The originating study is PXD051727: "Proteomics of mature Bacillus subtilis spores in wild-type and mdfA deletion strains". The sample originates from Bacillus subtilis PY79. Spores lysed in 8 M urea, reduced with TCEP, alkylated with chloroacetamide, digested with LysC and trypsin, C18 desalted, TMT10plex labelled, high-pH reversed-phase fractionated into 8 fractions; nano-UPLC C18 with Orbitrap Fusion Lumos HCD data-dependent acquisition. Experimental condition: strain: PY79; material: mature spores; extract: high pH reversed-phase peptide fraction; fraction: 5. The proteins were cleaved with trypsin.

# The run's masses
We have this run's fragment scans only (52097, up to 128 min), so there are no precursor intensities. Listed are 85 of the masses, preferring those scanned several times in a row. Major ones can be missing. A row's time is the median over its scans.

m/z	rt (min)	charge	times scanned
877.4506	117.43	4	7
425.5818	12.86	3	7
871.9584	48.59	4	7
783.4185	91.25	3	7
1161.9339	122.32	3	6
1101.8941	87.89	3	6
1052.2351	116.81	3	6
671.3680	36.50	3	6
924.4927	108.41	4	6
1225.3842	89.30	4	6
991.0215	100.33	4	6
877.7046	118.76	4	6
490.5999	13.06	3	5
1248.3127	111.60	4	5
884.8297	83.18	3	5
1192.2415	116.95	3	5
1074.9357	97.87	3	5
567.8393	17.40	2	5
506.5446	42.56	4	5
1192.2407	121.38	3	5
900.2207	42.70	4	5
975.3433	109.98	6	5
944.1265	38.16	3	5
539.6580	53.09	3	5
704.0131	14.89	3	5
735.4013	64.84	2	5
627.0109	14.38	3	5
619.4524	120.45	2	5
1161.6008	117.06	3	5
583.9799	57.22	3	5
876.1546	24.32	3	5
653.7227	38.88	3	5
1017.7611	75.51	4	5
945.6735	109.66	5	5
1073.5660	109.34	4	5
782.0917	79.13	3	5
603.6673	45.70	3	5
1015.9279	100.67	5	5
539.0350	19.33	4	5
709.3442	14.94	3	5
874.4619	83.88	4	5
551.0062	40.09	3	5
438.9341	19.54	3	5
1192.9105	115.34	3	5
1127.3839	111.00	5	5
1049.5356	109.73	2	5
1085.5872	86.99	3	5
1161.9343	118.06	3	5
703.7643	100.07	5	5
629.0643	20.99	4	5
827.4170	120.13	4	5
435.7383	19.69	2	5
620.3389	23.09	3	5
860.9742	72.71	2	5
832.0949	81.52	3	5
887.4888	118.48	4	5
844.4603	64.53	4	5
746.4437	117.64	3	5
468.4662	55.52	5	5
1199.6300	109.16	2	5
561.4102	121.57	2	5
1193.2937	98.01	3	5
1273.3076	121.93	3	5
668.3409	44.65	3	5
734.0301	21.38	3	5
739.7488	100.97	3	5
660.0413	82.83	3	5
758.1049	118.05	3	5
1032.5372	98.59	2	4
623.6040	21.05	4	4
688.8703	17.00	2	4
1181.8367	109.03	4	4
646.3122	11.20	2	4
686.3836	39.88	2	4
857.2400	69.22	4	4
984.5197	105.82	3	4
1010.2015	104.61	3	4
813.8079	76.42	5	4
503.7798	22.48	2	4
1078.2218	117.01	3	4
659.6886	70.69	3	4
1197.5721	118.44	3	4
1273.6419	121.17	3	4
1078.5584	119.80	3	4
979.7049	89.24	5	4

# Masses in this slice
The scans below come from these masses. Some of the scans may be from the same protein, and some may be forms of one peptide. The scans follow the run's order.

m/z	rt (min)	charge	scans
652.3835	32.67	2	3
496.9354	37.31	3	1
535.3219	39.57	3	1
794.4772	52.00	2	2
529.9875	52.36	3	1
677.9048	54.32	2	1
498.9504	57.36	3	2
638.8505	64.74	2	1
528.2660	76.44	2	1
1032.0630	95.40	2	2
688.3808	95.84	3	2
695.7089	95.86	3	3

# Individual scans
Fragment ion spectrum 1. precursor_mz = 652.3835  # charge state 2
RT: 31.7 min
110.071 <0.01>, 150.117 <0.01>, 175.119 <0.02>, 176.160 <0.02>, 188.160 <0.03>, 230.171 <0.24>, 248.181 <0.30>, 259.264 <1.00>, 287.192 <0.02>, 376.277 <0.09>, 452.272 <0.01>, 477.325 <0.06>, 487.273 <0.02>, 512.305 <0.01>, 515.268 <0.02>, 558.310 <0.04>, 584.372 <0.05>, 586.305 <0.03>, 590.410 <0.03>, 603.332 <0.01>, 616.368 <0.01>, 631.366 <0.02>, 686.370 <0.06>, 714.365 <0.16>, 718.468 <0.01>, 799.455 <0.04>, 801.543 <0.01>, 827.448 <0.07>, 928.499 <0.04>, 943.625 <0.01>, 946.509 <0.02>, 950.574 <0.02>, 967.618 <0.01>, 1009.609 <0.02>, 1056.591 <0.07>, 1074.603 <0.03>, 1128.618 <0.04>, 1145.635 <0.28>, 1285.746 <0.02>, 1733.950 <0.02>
Ranking:
1) [+229.1629]-Q[-17.0265]SSAQITK[+229.1629] | 0.60
2) [+229.1629]-QSSAQ[-17.0265]ITK[+229.1629] | 0.10
3) anything else | 0.30
From: Probable chaperone CsaA (csaA, P37584), if the peptide is right
Explained peaks for the leading candidate: 230.17: whole tag | 376.28: y1 | 477.33: y2 | 487.27: a3 | 515.27: b3 | 558.31: a4 | 586.31: b4 | 590.41: y3 | 686.37: a5 | 714.37: b5 | 718.47: y4 | 799.46: a6 | 827.45: b6 | 928.50: b7

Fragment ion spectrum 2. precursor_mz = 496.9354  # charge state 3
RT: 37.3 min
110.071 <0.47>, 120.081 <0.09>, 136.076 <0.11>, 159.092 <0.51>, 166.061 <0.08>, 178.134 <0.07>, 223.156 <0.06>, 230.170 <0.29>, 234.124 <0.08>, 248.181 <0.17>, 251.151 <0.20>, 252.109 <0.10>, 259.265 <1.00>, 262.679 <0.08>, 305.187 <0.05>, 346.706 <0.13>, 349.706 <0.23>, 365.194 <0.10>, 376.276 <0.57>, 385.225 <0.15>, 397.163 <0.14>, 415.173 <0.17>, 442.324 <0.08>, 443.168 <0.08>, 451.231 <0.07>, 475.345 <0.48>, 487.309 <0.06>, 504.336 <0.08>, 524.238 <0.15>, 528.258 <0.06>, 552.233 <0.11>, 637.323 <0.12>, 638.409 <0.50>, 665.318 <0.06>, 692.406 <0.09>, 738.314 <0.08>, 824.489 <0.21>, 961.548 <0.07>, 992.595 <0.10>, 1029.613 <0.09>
Ranking:
1) LHNYHWYVK[+229.1629] | 0.99
From: General stress protein 20U (dps, P80879)
Explained peaks: 110.07: immonium H | 136.08: immonium Y | 159.09: immonium W | 223.16: a2 | 230.17: whole tag | 251.15: b2 | 252.11: int HN | 365.19: b3 | 376.28: y1 | 415.17: int HNY | 475.35: y2 | 528.26: b4 | 552.23: int HNYH | 637.32: a5 | 638.41: y3 | 665.32: b5 | 824.49: y4 | 961.55: y5

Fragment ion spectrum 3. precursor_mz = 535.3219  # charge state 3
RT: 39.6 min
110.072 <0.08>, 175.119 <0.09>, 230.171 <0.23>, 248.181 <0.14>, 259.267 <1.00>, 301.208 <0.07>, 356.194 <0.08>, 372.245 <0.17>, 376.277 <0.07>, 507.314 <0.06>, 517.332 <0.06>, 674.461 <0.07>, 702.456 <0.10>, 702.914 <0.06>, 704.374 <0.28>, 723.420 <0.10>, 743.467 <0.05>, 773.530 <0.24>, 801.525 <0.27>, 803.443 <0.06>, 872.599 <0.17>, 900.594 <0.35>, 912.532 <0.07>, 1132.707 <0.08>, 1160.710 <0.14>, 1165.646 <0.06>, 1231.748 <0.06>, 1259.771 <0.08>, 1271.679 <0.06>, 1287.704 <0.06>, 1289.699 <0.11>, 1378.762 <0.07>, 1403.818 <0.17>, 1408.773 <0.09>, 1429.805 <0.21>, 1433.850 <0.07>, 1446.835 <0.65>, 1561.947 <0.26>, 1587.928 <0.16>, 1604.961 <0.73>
Ranking:
1) [+229.1629]-DK[+229.1629]VVPYAPTR | 0.99
From: Putative esterase YitV (yitV, P70948)
Explained peaks: 175.12: y1 | 230.17: whole tag | 356.19: y3-NH3 | 674.46: a2 | 702.46: b2 | 704.37: y6 | 773.53: a3 | 801.53: b3 | 803.44: y7 | 872.60: a4 | 900.59: b4 | 1160.71: b6 | 1231.75: b7 | 1259.77: y9

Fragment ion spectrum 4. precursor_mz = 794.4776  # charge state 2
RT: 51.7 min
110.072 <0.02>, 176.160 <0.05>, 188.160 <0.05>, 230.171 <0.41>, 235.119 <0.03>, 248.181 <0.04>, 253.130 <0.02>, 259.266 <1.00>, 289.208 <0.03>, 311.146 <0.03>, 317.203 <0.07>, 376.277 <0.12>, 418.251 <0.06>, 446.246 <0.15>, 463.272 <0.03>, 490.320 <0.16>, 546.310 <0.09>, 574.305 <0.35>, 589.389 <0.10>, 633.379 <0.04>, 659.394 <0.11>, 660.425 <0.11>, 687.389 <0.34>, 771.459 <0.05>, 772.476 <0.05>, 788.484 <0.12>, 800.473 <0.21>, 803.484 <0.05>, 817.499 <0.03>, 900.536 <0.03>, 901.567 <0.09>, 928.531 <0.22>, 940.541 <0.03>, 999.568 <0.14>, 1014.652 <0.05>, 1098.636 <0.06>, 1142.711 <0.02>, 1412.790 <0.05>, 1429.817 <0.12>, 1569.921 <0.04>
Ranking:
1) [+229.1629]-SEQLIQAVNK[+229.1629] | 0.99
From: General stress protein 20U (dps, P80879)
Explained peaks: 230.17: whole tag | 289.21: a1 | 317.20: b1 | 376.28: y1 | 418.25: a2 | 446.25: b2 | 490.32: y2 | 546.31: a3 | 574.31: b3 | 589.39: y3 | 659.39: a4 | 660.43: y4 | 687.39: b4 | 771.46: y5-NH3 | 772.48: a5 | 788.48: y5 | 800.47: b5 | 900.54: a6 | 901.57: y6 | 928.53: b6 | 999.57: b7 | 1014.65: y7 | 1098.64: b8 | 1142.71: y8

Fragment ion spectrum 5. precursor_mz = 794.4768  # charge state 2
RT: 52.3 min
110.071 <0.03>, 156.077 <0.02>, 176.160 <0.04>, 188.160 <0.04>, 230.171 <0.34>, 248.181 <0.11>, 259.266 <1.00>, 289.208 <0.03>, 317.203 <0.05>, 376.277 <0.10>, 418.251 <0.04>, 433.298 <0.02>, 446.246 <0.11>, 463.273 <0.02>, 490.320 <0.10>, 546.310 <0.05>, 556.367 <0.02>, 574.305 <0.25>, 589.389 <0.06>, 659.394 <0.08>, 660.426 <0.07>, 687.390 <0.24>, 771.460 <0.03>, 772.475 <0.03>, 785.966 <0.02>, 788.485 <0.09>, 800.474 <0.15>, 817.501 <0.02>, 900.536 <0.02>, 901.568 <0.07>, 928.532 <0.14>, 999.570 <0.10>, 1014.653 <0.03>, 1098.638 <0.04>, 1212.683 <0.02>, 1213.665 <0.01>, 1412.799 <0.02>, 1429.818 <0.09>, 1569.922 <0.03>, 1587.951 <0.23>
The same precursor as scan 4. Recurring here: scan 4's b8, y1, y2, y3, y4, y5, y6 and y7.
Ranking:
1) [+229.1629]-SEQLIQAVNK[+229.1629] | 0.99
From: General stress protein 20U (dps, P80879)
Explained peaks: 230.17: whole tag | 289.21: a1 | 317.20: b1 | 376.28: y1 | 418.25: a2 | 446.25: b2 | 490.32: y2 | 546.31: a3 | 574.31: b3 | 589.39: y3 | 659.39: a4 | 660.43: y4 | 687.39: b4 | 771.46: y5-NH3 | 772.48: a5 | 785.97: precursor-NH3^2 | 788.49: y5 | 800.47: b5 | 900.54: a6 | 901.57: y6 | 928.53: b6 | 999.57: b7 | 1014.65: y7 | 1098.64: b8 | 1212.68: b9 | 1587.95: precursor

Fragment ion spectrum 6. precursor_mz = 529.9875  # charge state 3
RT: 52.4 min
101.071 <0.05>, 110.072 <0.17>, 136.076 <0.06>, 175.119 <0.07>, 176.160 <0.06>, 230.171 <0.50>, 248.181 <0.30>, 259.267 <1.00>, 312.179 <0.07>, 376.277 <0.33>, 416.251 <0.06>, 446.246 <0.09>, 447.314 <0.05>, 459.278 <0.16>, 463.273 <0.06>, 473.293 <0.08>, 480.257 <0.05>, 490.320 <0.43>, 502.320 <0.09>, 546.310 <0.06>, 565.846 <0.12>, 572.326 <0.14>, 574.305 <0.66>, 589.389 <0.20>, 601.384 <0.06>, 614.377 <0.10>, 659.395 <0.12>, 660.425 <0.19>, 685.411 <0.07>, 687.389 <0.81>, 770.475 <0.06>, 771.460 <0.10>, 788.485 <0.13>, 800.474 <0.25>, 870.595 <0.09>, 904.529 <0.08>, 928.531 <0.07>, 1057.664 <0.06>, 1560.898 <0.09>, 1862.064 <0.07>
The same neutral mass as scan 4, in a different charge state. Recurring here: scan 4's b4, b5, b6, y1, y2, y3, y4 and y5.
Ranking:
1) [+229.1629]-SEQLIQAVNK[+229.1629] | 0.99
From: General stress protein 20U (dps, P80879)
Explained peaks: 101.07: immonium Q | 230.17: whole tag | 376.28: y1 | 446.25: b2 | 473.29: y2-NH3 | 490.32: y2 | 546.31: a3 | 574.31: b3 | 589.39: y3 | 659.40: a4 | 660.43: y4 | 687.39: b4 | 771.46: y5-NH3 | 788.49: y5 | 800.47: b5 | 928.53: b6

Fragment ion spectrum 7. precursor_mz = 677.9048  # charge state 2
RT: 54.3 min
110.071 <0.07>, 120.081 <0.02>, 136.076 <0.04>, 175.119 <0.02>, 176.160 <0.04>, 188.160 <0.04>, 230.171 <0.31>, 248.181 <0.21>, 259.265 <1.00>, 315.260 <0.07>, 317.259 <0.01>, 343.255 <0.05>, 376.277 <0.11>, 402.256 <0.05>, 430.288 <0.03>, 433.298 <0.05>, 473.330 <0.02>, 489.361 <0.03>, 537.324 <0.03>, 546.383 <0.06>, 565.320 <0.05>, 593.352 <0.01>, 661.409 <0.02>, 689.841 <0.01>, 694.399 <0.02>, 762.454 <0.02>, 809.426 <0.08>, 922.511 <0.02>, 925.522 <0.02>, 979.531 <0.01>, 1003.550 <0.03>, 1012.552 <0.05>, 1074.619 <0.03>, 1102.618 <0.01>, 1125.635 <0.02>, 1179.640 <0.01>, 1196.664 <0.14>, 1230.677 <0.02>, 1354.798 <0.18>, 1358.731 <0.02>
Ranking:
1) [+229.1629]-ISYTDLGK[+229.1629] | 0.99
From: Uncharacterized HTH-type transcriptional regulator YwrC (ywrC, O05217)
Explained peaks: 136.08: immonium Y | 230.17: whole tag | 315.26: a1 | 343.26: b1 | 376.28: y1 | 430.29: b2 | 433.30: y2 | 546.38: y3 | 593.35: b3 | 661.41: y4 | 694.40: b4 | 762.45: y5 | 809.43: b5 | 922.51: b6 | 925.52: y6 | 979.53: b7 | 1012.55: y7 | 1354.80: precursor

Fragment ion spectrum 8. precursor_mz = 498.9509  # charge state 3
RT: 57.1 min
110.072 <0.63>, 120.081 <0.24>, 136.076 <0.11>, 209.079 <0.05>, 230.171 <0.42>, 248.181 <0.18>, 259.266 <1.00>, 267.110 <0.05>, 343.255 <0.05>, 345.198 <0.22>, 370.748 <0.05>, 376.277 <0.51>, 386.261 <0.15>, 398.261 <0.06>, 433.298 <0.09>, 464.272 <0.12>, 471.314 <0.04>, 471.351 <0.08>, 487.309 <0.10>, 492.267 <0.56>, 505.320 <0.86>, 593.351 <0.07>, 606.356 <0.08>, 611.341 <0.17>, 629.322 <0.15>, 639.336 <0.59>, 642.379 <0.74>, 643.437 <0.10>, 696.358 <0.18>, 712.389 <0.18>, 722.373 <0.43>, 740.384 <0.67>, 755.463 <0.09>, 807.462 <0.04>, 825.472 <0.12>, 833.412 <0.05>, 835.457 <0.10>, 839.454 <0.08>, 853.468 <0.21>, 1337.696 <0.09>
Ranking:
1) [+229.1629]-DFFTLHEK[+229.1629] | 0.99
From: General stress protein 20U (dps, P80879)
Explained peaks: 110.07: immonium H | 120.08: immonium F | 230.17: whole tag | 267.11: int HE | 345.20: b1 | 376.28: y1 | 464.27: a2 | 487.31: y2-H2O | 492.27: b2 | 505.32: y2 | 611.34: a3 | 639.34: b3 | 642.38: y3 | 712.39: a4 | 722.37: b4-H2O | 740.38: b4 | 755.46: y4 | 825.47: a5 | 835.46: b5-H2O | 853.47: b5

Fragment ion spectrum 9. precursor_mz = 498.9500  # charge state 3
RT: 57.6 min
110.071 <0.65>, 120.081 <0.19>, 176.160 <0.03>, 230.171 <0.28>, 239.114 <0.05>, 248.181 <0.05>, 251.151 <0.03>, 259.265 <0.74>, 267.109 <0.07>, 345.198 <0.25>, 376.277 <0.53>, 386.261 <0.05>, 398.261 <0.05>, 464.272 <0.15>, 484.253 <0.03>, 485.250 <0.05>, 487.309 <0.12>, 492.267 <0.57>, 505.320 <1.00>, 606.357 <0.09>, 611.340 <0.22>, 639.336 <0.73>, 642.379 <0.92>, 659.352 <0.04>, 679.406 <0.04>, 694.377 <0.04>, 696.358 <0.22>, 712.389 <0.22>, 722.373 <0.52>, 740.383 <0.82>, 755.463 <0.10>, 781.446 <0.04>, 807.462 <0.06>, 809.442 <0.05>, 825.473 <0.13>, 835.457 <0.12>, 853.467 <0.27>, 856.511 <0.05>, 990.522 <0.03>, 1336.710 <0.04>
The same precursor as scan 8. The peaks in common include scan 8's b2, b3, b4, b5, y1, y2, y3 and y4.
Ranking:
1) [+229.1629]-DFFTLHEK[+229.1629] | 0.99
From: General stress protein 20U (dps, P80879)
Explained peaks: 110.07: immonium H | 120.08: immonium F | 230.17: whole tag | 239.11: int HE-CO | 251.15: int LH | 267.11: int HE | 345.20: b1 | 376.28: y1 | 464.27: a2 | 487.31: y2-H2O | 492.27: b2 | 505.32: y2 | 611.34: a3 | 639.34: b3 | 642.38: y3 | 712.39: a4 | 722.37: b4-H2O | 740.38: b4 | 755.46: y4 | 825.47: a5 | 835.46: b5-H2O | 853.47: b5 | 856.51: y5 | 990.52: b6

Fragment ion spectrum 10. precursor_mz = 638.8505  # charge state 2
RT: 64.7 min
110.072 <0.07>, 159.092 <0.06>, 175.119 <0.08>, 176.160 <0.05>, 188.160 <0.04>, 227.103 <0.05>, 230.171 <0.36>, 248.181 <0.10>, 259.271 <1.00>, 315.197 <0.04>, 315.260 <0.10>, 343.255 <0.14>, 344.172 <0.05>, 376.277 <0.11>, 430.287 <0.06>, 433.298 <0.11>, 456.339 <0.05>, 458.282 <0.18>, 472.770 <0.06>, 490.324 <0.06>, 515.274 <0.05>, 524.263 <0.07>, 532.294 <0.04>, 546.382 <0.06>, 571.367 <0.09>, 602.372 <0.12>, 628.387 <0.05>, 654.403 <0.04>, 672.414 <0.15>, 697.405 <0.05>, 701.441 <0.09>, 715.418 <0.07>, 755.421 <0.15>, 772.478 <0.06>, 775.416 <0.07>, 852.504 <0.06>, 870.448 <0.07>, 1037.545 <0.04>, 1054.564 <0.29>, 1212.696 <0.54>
Ranking:
1) [+229.1629]-LDITPM[+15.9949]WR | 0.99
From: Menaquinol:cytochrome c reductase cytochrome b subunit (qcrB, P46912)
Explained peaks: 159.09: immonium W | 175.12: y1 | 230.17: whole tag | 315.26: a1 | 343.26: b1 | 344.17: y2-NH3 | 430.29: a2 | 458.28: b2 | 571.37: b3 | 654.40: b4-H2O | 672.41: b4 | 755.42: y6-CH4SO | 852.50: b6-CH4SO | 870.45: y7-CH4SO

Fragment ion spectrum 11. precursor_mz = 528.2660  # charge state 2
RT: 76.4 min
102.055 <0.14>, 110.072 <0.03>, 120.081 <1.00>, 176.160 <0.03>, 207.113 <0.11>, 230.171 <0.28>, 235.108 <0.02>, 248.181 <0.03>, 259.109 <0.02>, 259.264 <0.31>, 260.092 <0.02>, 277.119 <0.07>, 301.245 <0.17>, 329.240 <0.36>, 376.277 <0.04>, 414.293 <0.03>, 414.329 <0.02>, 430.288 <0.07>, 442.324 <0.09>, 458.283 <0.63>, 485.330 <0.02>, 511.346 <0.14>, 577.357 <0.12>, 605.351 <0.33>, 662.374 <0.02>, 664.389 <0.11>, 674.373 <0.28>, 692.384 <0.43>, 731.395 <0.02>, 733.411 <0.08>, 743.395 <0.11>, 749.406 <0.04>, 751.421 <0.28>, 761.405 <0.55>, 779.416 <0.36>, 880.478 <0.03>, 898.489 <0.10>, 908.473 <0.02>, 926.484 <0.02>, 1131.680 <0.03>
Ranking: unidentified

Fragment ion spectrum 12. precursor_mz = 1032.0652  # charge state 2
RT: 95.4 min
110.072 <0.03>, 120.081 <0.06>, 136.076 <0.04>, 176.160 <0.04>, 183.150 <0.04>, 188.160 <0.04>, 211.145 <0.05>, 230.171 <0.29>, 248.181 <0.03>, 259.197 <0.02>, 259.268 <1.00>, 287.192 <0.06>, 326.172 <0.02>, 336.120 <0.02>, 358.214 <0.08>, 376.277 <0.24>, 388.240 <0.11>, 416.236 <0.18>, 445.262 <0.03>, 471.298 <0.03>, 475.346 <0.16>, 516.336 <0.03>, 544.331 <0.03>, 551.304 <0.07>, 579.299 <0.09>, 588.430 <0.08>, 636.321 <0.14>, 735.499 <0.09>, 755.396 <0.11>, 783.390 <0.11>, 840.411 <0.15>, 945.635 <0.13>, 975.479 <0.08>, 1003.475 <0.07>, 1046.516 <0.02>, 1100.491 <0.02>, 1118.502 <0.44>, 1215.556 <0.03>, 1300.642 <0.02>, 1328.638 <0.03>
Ranking:
1) [+229.1629]-GEYGFGYDPIFIVK[+229.1629] | 0.99
From: dITP/XTP pyrophosphatase (ysnA, P94558)
Explained peaks: 120.08: immonium F | 136.08: immonium Y | 183.15: int PI-CO | 211.15: int PI | 230.17: whole tag | 259.20: a1 | 287.19: b1 | 326.17: int DPI | 336.12: int GYD | 358.21: int PIF | 376.28: y1 | 388.24: a2 | 416.24: b2 | 471.30: int PIFI | 475.35: y2 | 551.30: a3 | 579.30: b3 | 588.43: y3 | 636.32: b4 | 735.50: y4 | 755.40: a5 | 783.39: b5 | 840.41: b6 | 945.64: y6 | 975.48: a7 | 1003.48: b7 | 1100.49: b8-H2O | 1118.50: b8 | 1215.56: b9 | 1300.64: a10 | 1328.64: b10

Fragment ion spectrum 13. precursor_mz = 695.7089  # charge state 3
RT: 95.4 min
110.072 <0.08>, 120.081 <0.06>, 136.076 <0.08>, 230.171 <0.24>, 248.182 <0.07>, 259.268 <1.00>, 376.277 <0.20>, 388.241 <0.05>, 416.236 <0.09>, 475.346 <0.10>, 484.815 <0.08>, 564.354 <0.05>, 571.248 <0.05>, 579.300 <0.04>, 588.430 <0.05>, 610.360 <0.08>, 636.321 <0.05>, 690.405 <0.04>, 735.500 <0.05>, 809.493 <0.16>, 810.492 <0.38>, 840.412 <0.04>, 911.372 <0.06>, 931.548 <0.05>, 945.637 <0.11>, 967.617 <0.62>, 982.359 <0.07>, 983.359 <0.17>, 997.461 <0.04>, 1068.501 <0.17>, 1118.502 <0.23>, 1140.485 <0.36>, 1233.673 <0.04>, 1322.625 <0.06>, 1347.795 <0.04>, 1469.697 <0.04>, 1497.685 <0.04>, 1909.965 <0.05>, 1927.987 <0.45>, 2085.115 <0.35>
Relative to scan 12, the neutral mass is about 21.99 Da heavier. The peaks in common include that scan's b3, b4, b6, y1, y2, y3, y4 and y6. Shifted by that mass: that scan's b8 to 1140.49.
Ranking:
1) [+229.1629]-GEYGFGYDPIFIVK[+229.1629] with a sodium ion in place of a proton (+21.982 Da); the site is not settled | 0.90
From: dITP/XTP pyrophosphatase (ysnA, P94558)
Explained peaks: 120.08: immonium F | 136.08: immonium Y | 230.17: whole tag | 376.28: y1 | 388.24: a2 | 416.24: b2 | 475.35: y2 | 579.30: b3 | 588.43: y3 | 636.32: b4 | 735.50: y4 | 840.41: b6 | 945.64: y6 | 1140.49: b8 | 1469.70: a11 | 1497.69: b11 | 2085.12: precursor

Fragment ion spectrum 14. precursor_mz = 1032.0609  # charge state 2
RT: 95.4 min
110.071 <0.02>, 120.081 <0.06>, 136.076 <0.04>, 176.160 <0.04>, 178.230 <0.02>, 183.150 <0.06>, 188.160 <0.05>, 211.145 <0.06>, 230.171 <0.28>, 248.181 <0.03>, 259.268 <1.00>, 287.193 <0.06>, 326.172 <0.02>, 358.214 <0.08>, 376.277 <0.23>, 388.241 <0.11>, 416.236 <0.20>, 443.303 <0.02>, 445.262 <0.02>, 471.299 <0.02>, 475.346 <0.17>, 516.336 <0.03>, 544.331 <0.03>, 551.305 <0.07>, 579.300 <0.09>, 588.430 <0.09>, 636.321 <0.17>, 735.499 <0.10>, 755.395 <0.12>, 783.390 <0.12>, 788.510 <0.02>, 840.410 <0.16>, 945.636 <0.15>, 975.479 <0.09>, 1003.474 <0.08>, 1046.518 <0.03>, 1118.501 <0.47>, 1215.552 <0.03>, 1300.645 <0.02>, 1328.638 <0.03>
Same precursor as scan 12 and at about the same time. Recurring here: scan 12's b8, b9, b10, y1, y2, y3, y4 and y6.
Ranking:
1) [+229.1629]-GEYGFGYDPIFIVK[+229.1629] | 0.90
From: dITP/XTP pyrophosphatase (ysnA, P94558)
Explained peaks: 120.08: immonium F | 136.08: immonium Y | 183.15: int PI-CO | 211.15: int PI | 230.17: whole tag | 287.19: b1 | 326.17: int DPI | 358.21: int PIF | 376.28: y1 | 388.24: a2 | 416.24: b2 | 471.30: int PIFI | 475.35: y2 | 551.31: a3 | 579.30: b3 | 588.43: y3 | 636.32: b4 | 735.50: y4 | 755.40: a5 | 783.39: b5 | 840.41: b6 | 945.64: y6 | 975.48: a7 | 1003.47: b7 | 1118.50: b8 | 1215.55: b9 | 1300.65: a10 | 1328.64: b10

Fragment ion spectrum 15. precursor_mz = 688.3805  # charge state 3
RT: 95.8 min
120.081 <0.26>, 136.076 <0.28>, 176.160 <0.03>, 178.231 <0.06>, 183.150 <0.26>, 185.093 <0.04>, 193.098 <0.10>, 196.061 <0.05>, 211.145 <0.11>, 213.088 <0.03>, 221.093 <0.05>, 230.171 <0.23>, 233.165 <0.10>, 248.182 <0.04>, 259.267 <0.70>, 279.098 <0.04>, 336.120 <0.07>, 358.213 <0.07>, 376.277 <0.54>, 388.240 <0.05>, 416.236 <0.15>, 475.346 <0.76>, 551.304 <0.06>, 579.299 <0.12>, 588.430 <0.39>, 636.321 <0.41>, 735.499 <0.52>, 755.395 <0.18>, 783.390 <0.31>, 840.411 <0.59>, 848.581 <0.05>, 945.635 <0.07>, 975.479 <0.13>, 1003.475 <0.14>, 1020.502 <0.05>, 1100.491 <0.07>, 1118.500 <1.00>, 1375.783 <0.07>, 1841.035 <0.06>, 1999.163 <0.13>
Same neutral mass as scan 12, at another charge and at about the same time. Recurring here: scan 12's b6, b7, b8, y1, y2, y3, y4 and y6.
Ranking:
1) [+229.1629]-GEYGFGYDPIFIVK[+229.1629] | 0.99
From: dITP/XTP pyrophosphatase (ysnA, P94558)
Explained peaks: 120.08: immonium F | 136.08: immonium Y | 183.15: int PI-CO | 185.09: int DP-CO | 193.10: int YG-CO | 211.15: int PI | 213.09: int DP | 221.09: int YG | 230.17: whole tag | 279.10: int YD | 336.12: int GYD | 358.21: int PIF | 376.28: y1 | 388.24: a2 | 416.24: b2 | 475.35: y2 | 551.30: a3 | 579.30: b3 | 588.43: y3 | 636.32: b4 | 735.50: y4 | 755.40: a5 | 783.39: b5 | 840.41: b6 | 848.58: y5 | 945.64: y6 | 975.48: a7 | 1003.48: b7 | 1100.49: b8-H2O | 1118.50: b8

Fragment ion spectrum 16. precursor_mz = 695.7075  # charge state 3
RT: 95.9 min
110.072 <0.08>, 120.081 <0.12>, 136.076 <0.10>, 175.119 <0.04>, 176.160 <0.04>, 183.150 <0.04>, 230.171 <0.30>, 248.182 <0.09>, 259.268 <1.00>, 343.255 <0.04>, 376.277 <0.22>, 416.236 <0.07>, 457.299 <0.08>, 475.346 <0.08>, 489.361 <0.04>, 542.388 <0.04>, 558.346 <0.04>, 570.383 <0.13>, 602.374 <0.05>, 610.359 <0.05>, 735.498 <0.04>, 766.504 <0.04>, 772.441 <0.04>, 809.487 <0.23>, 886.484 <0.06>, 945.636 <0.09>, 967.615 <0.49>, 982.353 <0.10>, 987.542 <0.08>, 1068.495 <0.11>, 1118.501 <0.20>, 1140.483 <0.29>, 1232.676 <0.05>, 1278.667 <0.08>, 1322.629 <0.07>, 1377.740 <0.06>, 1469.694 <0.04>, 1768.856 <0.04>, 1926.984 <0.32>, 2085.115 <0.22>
Ranking:
1) [+229.1629]-GEYGFGYDPIFIVK[+229.1629] + a sodium ion in place of a proton (+21.982 Da) (site open) | 0.40
2) anything else | 0.60
From: dITP/XTP pyrophosphatase (ysnA, P94558), if the peptide is right
Explained peaks: 120.08: immonium F | 136.08: immonium Y | 230.17: whole tag | 376.28: y1 | 416.24: b2 | 475.35: y2 | 735.50: y4 | 945.64: y6 | 1140.48: b8 | 2085.12: precursor

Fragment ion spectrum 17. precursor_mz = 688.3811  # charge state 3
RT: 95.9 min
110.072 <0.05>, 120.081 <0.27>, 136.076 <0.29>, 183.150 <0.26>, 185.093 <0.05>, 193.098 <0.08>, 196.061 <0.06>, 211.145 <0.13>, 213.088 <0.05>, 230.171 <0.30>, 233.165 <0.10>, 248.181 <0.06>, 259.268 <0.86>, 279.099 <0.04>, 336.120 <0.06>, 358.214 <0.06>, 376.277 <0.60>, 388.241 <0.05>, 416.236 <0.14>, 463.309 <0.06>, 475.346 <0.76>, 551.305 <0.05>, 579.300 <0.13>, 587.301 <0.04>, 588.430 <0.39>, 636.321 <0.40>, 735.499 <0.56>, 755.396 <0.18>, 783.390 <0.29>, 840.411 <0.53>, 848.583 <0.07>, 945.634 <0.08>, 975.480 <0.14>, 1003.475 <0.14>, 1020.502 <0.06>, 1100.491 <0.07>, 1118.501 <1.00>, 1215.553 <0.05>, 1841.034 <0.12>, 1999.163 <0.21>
The same precursor as scan 15 and at about the same time. Shared peaks include scan 15's b7, b8, y1, y2, y3, y4, y5 and y6.
Ranking:
1) [+229.1629]-GEYGFGYDPIFIVK[+229.1629] | 0.99
From: dITP/XTP pyrophosphatase (ysnA, P94558)
Explained peaks: 120.08: immonium F | 136.08: immonium Y | 183.15: int PI-CO | 185.09: int DP-CO | 211.15: int PI | 213.09: int DP | 230.17: whole tag | 279.10: int YD | 336.12: int GYD | 358.21: int PIF | 376.28: y1 | 388.24: a2 | 416.24: b2 | 475.35: y2 | 551.31: a3 | 579.30: b3 | 588.43: y3 | 636.32: b4 | 735.50: y4 | 755.40: a5 | 783.39: b5 | 840.41: b6 | 848.58: y5 | 945.63: y6 | 975.48: a7 | 1003.48: b7 | 1100.49: b8-H2O | 1118.50: b8 | 1215.55: b9

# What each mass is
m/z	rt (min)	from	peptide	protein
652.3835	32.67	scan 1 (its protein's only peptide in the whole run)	[+229.1629]-Q[-17.0265]SSAQITK[+229.1629] (uncertain)	csaA, if the peptide is right (rests on one peptide)
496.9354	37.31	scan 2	LHNYHWYVK[+229.1629]	dps
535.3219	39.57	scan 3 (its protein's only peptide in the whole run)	[+229.1629]-DK[+229.1629]VVPYAPTR	yitV (rests on one peptide)
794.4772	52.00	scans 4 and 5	[+229.1629]-SEQLIQAVNK[+229.1629]	dps
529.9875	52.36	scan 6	[+229.1629]-SEQLIQAVNK[+229.1629]	dps
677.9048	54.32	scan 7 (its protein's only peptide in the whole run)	[+229.1629]-ISYTDLGK[+229.1629]	ywrC (rests on one peptide)
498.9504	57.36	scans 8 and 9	[+229.1629]-DFFTLHEK[+229.1629]	dps
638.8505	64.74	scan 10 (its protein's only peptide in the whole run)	[+229.1629]-LDITPM[+15.9949]WR	qcrB (rests on one peptide)
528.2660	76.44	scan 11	unlabelled	-
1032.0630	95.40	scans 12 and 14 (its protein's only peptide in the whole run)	[+229.1629]-GEYGFGYDPIFIVK[+229.1629]	ysnA (rests on one peptide)
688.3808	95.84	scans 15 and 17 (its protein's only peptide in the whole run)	[+229.1629]-GEYGFGYDPIFIVK[+229.1629]	ysnA (rests on one peptide)
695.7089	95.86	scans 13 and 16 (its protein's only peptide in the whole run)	[+229.1629]-GEYGFGYDPIFIVK[+229.1629] + a sodium ion in place of a proton (+21.982 Da) (site open)	ysnA (rests on one peptide)

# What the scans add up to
- Scans 2, 4, 5, 6, 8 and 9: 3 peptides of General stress protein 20U (dps, P80879). These scans cover residues 2-11, 23-31 and 34-41 of its 145 residues.